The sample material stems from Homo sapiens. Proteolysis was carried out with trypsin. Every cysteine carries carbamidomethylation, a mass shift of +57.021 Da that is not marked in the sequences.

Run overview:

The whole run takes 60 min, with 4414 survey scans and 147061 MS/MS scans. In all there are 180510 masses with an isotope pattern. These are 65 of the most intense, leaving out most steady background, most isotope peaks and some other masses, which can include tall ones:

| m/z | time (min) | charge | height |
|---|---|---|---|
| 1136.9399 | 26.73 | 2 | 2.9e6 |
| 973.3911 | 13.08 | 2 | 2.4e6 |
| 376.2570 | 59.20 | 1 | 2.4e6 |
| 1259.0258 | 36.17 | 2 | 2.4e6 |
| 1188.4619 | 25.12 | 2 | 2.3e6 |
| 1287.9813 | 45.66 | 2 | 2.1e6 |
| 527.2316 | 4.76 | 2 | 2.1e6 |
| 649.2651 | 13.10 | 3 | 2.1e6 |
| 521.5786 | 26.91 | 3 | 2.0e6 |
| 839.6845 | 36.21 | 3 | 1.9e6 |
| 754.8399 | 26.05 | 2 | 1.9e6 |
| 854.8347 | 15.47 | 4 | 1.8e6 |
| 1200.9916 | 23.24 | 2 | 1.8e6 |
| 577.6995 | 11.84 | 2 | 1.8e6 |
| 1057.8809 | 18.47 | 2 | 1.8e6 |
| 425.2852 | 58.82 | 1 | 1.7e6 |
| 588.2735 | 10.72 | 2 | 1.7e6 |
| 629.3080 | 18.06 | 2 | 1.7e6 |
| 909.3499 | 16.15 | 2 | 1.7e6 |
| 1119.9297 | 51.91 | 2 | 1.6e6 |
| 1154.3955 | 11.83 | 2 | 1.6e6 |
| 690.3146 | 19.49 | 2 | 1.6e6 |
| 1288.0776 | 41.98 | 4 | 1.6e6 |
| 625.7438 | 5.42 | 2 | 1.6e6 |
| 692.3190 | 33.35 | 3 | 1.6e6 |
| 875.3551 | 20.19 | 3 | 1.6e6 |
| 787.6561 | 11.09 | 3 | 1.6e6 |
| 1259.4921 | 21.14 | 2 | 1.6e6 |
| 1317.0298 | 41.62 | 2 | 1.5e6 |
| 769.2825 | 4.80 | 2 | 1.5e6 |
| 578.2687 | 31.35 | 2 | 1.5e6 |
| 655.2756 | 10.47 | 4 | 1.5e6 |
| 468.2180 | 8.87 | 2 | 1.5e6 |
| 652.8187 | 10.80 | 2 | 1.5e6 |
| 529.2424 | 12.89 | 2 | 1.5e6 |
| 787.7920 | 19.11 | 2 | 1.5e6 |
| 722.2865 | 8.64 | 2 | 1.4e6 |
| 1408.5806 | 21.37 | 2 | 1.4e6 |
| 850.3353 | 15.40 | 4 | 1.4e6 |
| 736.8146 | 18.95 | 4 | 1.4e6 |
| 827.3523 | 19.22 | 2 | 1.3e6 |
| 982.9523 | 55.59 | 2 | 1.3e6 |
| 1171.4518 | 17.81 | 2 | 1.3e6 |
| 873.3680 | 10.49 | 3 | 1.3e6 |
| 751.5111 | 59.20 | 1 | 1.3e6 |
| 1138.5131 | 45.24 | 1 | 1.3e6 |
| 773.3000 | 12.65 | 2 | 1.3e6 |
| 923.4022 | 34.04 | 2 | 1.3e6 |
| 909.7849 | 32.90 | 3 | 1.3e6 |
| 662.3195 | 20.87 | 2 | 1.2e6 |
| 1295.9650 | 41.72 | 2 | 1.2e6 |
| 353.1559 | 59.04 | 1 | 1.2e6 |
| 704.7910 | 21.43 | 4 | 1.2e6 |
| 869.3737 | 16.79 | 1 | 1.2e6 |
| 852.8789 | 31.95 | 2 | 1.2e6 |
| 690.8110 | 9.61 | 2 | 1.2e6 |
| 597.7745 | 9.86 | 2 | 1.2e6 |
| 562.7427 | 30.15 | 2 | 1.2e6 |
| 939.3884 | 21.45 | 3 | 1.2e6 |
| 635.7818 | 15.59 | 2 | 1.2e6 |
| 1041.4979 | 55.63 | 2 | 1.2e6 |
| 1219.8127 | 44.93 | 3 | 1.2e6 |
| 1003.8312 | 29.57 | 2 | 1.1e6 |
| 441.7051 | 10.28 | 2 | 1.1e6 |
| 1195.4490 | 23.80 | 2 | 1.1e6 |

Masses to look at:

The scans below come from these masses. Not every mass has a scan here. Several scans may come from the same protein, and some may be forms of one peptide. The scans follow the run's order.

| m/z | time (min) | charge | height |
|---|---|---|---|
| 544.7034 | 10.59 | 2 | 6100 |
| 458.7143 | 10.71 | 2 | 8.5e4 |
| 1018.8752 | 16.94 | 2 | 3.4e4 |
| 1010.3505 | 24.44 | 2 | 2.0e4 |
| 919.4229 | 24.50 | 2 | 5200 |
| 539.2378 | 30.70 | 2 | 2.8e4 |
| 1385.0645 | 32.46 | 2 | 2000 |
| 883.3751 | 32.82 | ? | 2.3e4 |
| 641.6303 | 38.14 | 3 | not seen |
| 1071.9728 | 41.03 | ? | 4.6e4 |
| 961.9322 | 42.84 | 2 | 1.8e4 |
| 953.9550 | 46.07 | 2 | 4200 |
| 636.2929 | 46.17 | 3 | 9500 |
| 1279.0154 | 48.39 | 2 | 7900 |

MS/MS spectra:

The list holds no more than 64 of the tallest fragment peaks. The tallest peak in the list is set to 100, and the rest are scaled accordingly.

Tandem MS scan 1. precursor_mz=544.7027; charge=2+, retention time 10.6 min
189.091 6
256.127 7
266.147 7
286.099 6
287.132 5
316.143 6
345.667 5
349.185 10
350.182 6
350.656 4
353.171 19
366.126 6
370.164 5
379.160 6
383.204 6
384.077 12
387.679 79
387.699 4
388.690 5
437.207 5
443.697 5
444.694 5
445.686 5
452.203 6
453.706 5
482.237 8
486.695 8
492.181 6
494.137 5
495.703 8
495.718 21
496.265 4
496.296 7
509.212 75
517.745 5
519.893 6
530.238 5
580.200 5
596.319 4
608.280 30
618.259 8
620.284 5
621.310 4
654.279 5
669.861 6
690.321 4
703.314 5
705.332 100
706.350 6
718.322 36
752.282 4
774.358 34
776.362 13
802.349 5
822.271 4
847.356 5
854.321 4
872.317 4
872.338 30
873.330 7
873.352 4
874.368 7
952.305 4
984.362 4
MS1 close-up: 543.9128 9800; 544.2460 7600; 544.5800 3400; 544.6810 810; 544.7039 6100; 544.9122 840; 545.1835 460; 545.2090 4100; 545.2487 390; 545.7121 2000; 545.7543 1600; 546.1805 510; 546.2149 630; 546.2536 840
Sequences that fit:
- SES(ph)PVCSSR | 99%
Fragment matches:
b3-H3PO4+: 286.099
y3+: 349.185
y6++: 353.171
b3+: 384.077
y7-H3PO4++: 387.679
y8-H3PO4++: 452.203
y4-NH3+: 492.181
precursor-H3PO4++: 495.718
y4+: 509.212
b5+: 580.200
y5+: 608.280
y6+: 705.332
y7-H3PO4+: 774.358
y7-H2O+: 854.321
y7+: 872.338

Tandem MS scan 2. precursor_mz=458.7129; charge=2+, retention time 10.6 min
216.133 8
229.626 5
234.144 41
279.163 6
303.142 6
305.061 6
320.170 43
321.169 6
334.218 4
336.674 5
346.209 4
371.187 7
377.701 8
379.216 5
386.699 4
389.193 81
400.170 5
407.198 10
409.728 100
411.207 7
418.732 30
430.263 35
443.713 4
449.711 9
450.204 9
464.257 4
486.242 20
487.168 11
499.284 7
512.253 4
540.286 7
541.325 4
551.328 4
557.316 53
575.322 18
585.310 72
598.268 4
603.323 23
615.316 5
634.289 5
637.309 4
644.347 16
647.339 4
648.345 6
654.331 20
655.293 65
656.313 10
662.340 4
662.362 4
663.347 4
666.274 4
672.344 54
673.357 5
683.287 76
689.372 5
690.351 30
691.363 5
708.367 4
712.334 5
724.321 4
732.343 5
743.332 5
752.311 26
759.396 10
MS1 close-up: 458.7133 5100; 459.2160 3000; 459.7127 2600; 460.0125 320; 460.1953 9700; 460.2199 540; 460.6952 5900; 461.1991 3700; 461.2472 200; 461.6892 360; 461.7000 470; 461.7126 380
Sequences that fit: unknown

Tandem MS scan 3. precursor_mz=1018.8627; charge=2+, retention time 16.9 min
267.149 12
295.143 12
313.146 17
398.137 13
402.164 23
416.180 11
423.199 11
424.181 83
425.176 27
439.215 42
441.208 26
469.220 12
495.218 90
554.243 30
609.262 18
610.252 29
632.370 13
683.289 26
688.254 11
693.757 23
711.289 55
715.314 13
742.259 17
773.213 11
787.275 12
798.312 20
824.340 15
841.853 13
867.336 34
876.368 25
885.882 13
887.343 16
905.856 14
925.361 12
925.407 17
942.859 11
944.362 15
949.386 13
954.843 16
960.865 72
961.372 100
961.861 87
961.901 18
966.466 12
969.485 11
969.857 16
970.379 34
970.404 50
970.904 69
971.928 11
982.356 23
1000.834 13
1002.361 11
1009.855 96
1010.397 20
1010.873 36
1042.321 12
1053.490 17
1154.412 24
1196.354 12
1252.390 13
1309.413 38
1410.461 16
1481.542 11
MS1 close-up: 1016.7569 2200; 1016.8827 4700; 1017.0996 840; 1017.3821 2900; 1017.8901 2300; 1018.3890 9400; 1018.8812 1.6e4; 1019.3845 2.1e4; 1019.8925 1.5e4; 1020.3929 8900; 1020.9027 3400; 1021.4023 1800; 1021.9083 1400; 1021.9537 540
Sequences that fit:
- QPSQADTGGDDS(ph)DEDYEK | 99%
Fragment matches:
b3-H2O+: 295.143
b3+: 313.146
internal SQAD: 402.164
internal QADT: 416.180
b4-H2O+: 423.199
b4-NH3+: 424.181
y3+: 439.215
b4+: 441.208
b5-NH3+: 495.218
y4+: 554.243
b6-H2O+: 609.262
b6-NH3+: 610.252
y5+: 683.289
b7-NH3+: 711.289
y6+: 798.312
b9-H2O+: 824.340
y7-H3PO4+: 867.336
y17-H3PO4++: 905.856
y17++: 954.843
y8-H3PO4+: 982.356
precursor-H2O++: 1009.855
y10-H3PO4+: 1154.412
y10+: 1252.390
y11+: 1309.413
y12+: 1410.461

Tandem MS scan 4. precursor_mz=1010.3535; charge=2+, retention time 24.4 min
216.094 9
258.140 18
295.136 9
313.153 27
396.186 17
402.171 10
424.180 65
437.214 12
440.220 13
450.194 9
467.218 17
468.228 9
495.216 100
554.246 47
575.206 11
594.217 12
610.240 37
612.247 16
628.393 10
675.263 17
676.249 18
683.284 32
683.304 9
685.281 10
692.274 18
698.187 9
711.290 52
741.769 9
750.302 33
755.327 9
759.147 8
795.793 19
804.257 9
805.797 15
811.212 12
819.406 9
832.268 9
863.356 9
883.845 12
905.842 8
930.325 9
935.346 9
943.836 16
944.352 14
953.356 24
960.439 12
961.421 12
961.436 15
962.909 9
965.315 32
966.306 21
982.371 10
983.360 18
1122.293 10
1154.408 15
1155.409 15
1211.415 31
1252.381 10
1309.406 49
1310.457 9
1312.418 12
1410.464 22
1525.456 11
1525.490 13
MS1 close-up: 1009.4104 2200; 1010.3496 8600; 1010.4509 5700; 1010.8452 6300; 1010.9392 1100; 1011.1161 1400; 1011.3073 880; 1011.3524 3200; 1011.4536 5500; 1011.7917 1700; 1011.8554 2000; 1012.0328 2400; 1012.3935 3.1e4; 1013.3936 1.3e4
Relative to scan 3, this peptide measures about 17.02 Da lighter. The peaks in common include scan 3's y4+, y5+, y10+, y11+ and y12+. Shifted by that mass: scan 3's b4+ to 424.180.
Sequences that fit:
- (pyro)-QPSQADTGGDDS(ph)DEDYEK | 99%
Fragment matches:
internal SQ: 216.094
y2-H2O+: 258.140
a4+: 396.186
b4+: 424.180
b5+: 495.216
y4+: 554.246
b6+: 610.240
y5+: 683.284
b7+: 711.290
b8-H2O+: 750.302
y17-H3PO4++: 905.842
y7+: 965.315
y8-H3PO4+: 982.371
y10-H3PO4+: 1154.408
y10-H3PO4+ 13C: 1155.409
y11-H3PO4+: 1211.415
y10+: 1252.381
y11+: 1309.406
y12+: 1410.464
y13+: 1525.490

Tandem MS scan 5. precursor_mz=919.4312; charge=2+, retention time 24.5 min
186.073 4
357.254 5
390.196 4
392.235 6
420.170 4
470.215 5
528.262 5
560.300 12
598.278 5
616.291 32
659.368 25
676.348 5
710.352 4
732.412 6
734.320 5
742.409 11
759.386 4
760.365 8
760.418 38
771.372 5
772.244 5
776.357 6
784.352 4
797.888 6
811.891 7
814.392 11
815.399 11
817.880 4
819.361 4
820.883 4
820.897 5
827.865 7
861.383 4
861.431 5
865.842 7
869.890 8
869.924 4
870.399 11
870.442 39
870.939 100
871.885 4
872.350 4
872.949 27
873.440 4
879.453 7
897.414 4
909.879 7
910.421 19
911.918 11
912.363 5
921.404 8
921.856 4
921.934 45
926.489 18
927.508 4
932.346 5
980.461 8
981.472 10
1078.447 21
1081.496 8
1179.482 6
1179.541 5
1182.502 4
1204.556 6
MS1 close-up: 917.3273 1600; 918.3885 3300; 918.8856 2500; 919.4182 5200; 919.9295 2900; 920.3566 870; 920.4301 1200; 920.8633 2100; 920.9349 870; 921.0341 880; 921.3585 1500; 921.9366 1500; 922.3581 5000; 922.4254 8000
Sequences that fit:
- KGSLSSVTPS(ph)PTPENEK | 90%
Fragment matches:
y3+: 390.196
b6+: 560.300
y5-H2O+: 598.278
y5+: 616.291
b7+: 659.368
b8-H2O+: 742.409
b8+: 760.418
y7+: 814.392
y7+ 13C: 815.399
precursor-H3PO4++: 870.442
precursor-H2O++: 910.421
b10-H3PO4+: 926.489
y9-H3PO4+: 980.461
y9-H3PO4+ 13C: 981.472
y9+: 1078.447
y10-H3PO4+: 1081.496
y10+: 1179.482
b12-H2O+: 1204.556

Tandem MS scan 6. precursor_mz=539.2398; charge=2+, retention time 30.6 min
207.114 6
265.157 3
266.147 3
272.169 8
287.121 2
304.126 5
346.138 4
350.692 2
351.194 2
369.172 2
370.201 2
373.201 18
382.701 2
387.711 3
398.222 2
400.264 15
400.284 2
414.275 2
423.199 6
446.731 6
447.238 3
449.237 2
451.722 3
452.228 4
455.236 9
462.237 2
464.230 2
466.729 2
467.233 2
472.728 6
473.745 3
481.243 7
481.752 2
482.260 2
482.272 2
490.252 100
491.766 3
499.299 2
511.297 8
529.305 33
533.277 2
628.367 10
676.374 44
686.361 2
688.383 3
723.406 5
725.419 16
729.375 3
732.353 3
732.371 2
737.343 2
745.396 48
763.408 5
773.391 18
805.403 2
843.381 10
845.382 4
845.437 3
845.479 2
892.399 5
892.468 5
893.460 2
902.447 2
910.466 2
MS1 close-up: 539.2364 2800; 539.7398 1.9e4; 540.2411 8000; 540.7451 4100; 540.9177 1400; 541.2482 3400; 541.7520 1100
Sequences that fit:
- SFS(ph)FEKPR | 98%
Fragment matches:
a2+: 207.114
y4++: 265.157
y2+: 272.169
b3-H3PO4+: 304.126
y6-H3PO4++: 373.201
y3+: 400.264
y7-H3PO4++: 446.731
precursor-H3PO4++: 490.252
y4-H2O+: 511.297
y4+: 529.305
y5+: 676.374
y6-H3PO4+: 745.396
y7-H3PO4+: 892.468

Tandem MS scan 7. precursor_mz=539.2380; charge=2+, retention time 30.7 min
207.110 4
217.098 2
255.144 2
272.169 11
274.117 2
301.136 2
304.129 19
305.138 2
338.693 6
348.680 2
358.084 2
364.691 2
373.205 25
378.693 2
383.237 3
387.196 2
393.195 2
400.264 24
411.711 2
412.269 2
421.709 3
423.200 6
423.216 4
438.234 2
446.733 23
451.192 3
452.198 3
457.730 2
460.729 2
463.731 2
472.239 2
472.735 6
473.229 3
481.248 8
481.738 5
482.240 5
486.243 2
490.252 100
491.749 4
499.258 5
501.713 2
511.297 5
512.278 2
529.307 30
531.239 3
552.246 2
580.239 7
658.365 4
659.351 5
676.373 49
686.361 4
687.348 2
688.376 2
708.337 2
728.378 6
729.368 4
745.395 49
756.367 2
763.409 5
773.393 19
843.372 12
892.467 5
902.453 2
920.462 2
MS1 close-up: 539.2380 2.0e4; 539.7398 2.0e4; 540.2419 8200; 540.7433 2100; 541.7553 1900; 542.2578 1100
Same precursor as scan 6 and at about the same time. Shared peaks include that scan's y2+, y3+, y4+ and y5+.
Sequences that fit:
- SFS(ph)FEKPR | 99%
Fragment matches:
a2+: 207.110
b2-H2O+: 217.098
y2-NH3+: 255.144
y2+: 272.169
b3-H3PO4+: 304.129
y5++: 338.693
y6-H3PO4++: 373.205
y3-NH3+: 383.237
y3+: 400.264
y7-H3PO4++: 446.733
b4-H3PO4+: 451.192
precursor-H3PO4++: 490.252
y4-H2O+: 511.297
y4-NH3+: 512.278
y4+: 529.307
b5-H3PO4+: 580.239
y5-H2O+: 658.365
y5-NH3+: 659.351
y5+: 676.373
b6-H3PO4+: 708.337
y6-H3PO4+: 745.395
y6+: 843.372
y7-H3PO4+: 892.467

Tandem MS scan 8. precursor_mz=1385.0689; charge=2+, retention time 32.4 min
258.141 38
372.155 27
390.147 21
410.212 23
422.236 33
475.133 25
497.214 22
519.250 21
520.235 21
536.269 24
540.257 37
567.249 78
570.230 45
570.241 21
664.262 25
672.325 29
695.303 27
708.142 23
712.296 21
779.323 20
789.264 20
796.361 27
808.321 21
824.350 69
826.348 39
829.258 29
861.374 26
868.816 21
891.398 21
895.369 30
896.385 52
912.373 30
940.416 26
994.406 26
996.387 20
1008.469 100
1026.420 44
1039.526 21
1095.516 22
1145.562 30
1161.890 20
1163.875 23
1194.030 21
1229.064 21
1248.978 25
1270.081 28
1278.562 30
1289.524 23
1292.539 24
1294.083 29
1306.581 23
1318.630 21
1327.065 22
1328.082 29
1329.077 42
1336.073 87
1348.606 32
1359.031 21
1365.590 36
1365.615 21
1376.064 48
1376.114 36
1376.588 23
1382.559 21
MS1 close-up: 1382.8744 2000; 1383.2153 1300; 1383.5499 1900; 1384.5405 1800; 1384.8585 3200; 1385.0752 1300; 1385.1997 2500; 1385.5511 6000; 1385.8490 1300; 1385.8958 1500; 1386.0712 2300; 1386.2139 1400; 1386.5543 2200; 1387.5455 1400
Sequences that fit:
- NSVHEQEAINS(ph)DPELSNCENFQK | 90%
Fragment matches:
y2-NH3+: 258.141
y3+: 422.236
y4-NH3+: 519.250
b5+: 567.249
b6+: 695.303
y6-NH3+: 808.321
b7+: 824.350
b8+: 895.369
b9+: 1008.469
y8+: 1026.420
b11+: 1289.524
b12-H3PO4+: 1306.581
precursor-H3PO4++: 1336.073
y11-NH3+: 1348.606
y11+: 1365.615
precursor-H2O++: 1376.064
precursor-NH3++: 1376.588

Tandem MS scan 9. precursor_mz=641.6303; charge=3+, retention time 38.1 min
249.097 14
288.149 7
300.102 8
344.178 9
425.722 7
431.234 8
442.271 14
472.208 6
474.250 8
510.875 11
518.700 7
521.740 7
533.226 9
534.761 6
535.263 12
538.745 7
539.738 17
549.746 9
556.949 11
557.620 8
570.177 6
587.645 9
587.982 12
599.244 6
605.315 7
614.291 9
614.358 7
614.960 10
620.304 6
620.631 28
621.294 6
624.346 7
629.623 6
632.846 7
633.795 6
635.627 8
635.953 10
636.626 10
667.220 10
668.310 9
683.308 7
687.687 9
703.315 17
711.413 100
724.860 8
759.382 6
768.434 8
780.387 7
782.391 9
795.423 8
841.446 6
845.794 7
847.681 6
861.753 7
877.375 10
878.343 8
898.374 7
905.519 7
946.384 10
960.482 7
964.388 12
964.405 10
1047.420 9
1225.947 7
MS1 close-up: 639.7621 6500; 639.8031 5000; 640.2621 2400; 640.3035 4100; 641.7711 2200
Sequences that fit:
- RMS(ph)DPPLSTM(ox)PTAPGLR | 95%
Fragment matches:
b2+: 288.149
y4+: 442.271
b9++: 533.226
b4+: 570.177
y6+: 614.358
precursor-H2O+++: 635.627
precursor-NH3+++: 635.953
b5+: 667.220
y7+: 711.413
b7+: 877.375
b8-H2O+: 946.384
b8+: 964.388
b9-H2O+: 1047.420

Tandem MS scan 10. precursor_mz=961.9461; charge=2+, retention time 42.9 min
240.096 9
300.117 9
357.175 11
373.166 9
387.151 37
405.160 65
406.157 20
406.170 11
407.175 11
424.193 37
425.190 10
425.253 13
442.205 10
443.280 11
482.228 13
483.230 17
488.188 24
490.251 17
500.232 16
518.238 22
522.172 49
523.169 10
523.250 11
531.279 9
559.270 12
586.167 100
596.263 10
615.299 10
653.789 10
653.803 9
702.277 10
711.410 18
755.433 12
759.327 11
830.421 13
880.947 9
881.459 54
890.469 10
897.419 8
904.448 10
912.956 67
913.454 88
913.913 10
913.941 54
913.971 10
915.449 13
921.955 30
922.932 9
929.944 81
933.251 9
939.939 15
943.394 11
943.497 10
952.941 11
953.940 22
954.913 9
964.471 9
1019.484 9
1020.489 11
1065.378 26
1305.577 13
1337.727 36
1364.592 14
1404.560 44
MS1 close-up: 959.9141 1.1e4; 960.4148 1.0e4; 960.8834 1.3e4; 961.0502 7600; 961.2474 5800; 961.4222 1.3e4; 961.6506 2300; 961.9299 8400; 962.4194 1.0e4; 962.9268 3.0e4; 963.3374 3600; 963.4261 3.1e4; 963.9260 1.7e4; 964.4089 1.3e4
Sequences that fit:
- RM(ox)S(ph)DPPLSTMPTAPGLR | 90%
Fragment matches:
b3-H3PO4+: 373.166
y4-NH3+: 425.253
b4-H3PO4+: 488.188
b4-CH4SO+: 522.172
b4+: 586.167
y7+: 711.410
precursor-H3PO4++: 912.956
precursor-H3PO4++ 13C: 913.454
precursor-CH4SO++: 929.944
y9+: 943.497
precursor-H2O++: 952.941
y13+: 1337.727

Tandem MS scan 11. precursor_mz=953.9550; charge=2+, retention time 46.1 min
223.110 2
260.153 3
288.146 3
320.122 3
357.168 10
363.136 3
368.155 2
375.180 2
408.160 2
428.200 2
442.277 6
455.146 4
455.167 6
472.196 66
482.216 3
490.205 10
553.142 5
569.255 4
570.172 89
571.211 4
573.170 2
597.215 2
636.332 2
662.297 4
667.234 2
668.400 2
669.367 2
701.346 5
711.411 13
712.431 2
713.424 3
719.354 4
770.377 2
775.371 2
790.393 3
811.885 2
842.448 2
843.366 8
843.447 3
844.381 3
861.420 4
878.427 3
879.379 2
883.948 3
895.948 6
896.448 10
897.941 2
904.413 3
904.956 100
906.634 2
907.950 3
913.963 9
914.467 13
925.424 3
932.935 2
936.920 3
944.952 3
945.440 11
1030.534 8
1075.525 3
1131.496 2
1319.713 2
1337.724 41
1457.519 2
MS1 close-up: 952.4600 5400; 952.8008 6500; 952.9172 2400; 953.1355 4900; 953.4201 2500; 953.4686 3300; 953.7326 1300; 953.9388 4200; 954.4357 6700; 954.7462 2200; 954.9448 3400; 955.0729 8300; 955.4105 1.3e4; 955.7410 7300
Relative to scan 9, the neutral mass is about 15.97 Da lighter. Recurring here: scan 9's b2+, b4+, b5+, y4+ and y7+.
Sequences that fit:
- RMS(ph)DPPLSTMPTAPGLR | 99%
Fragment matches:
a2+: 260.153
b2+: 288.146
b3-H3PO4+: 357.168
y4+: 442.277
b3+: 455.146
b4-H3PO4+: 472.196
b4-NH3+: 553.142
b5-H3PO4+: 569.255
b4+: 570.172
b5+: 667.234
y13++: 669.367
y7+: 711.411
y8+: 842.448
precursor-H3PO4++: 904.956
precursor-H2O++: 944.952
precursor-NH3++: 945.440
y10+: 1030.534
y13-H2O+: 1319.713
y13+: 1337.724

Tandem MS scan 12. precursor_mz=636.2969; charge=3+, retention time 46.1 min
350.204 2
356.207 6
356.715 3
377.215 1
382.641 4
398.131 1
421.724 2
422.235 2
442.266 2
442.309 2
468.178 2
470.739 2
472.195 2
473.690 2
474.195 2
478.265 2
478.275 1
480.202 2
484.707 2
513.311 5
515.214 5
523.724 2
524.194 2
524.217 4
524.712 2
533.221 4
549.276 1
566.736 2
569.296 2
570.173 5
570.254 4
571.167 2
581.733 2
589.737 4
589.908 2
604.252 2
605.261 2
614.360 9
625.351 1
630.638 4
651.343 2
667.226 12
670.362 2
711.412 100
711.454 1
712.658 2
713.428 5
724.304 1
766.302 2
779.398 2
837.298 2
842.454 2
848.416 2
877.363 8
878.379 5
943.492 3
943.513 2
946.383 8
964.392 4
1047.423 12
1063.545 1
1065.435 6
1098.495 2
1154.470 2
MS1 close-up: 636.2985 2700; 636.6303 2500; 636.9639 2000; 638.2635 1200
Same neutral mass as scan 11, in a different charge state and at about the same time. Shared peaks include that scan's b4+, b5+, y7+ and y8+.
Sequences that fit:
- RMS(ph)DPPLSTMPTAPGLR | 99%
Fragment matches:
y7++: 356.207
b6++: 382.641
y8++: 421.724
b4-H3PO4+: 472.195
b8-H2O++: 473.690
b8-H2O++ 13C: 474.195
y5+: 513.311
b9-H2O++: 524.217
b9-NH3++: 524.712
b9++: 533.221
b4+: 570.173
b10-H2O++: 589.737
y6+: 614.360
b5+: 667.226
y7+: 711.412
b13-H2O++: 724.304
y8+: 842.454
b7+: 877.363
y9+: 943.513
b8-H2O+: 946.383
b8+: 964.392
b9-H2O+: 1047.423
b9+: 1065.435
b10-H3PO4+: 1098.495

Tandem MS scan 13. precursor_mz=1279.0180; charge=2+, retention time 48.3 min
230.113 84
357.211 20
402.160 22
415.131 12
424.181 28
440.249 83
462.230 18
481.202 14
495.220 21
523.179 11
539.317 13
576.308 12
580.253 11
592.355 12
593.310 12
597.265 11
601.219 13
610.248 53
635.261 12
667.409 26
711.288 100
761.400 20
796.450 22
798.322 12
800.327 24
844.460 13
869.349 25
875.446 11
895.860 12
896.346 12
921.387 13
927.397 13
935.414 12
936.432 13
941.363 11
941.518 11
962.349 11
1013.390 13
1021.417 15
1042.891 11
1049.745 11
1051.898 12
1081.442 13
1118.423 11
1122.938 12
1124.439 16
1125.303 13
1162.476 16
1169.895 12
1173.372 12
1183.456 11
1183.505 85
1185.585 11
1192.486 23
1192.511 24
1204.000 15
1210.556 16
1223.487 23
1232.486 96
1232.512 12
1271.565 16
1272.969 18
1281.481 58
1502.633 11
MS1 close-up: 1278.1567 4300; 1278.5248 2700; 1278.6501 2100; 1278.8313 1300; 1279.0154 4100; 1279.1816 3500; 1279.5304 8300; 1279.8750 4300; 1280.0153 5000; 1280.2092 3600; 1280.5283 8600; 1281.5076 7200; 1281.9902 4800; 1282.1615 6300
Sequences that fit:
- QPSQADTGGDDS(ph)DEDYEKVPLPN | 80%
- QPSQADTGGDDSDEDY(ph)EKVPLPN | 5%
- QPSQADT(ph)GGDDSDEDYEKVPLPN | 5%
Fragment matches, taking the likeliest candidate:
y2+: 230.113
internal EKV: 357.211
internal SQAD: 402.160
b4-NH3+: 424.181
y4+: 440.249
b5-NH3+: 495.220
y5+: 539.317
b6-NH3+: 610.248
y6+: 667.409
b7-NH3+: 711.288
y7+: 796.450
y20++: 1122.938

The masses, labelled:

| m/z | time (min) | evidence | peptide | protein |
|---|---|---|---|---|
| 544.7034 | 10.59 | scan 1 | SES(ph)PVCSSR | ELL2 |
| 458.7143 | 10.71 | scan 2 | unassigned | - |
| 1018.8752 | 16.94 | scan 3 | QPSQADTGGDDS(ph)DEDYEK | SH3BP2 |
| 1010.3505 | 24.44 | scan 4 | (pyro)-QPSQADTGGDDS(ph)DEDYEK | SH3BP2 |
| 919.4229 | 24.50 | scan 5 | KGSLSSVTPS(ph)PTPENEK | APBB2 |
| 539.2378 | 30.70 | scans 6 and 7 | SFS(ph)FEKPR | SH3BP2 |
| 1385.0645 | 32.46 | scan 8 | NSVHEQEAINS(ph)DPELSNCENFQK | SKA3 |
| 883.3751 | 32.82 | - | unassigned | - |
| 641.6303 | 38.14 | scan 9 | RMS(ph)DPPLSTM(ox)PTAPGLR | SH3BP2 |
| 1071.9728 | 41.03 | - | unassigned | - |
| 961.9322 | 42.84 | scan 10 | RM(ox)S(ph)DPPLSTMPTAPGLR | SH3BP2 |
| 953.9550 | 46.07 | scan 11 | RMS(ph)DPPLSTMPTAPGLR | SH3BP2 |
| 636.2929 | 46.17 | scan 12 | RMS(ph)DPPLSTMPTAPGLR | SH3BP2 |
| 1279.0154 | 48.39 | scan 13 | QPSQADTGGDDS(ph)DEDYEKVPLPN (site uncertain) | SH3BP2 |

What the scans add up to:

- Scans 3, 4, 6, 7, 9, 10, 11, 12 and 13: 4 peptides of SH3 domain-binding protein 2 (SH3BP2, P78314). These scans cover residues 276-292 and 425-455 of its 561 residues.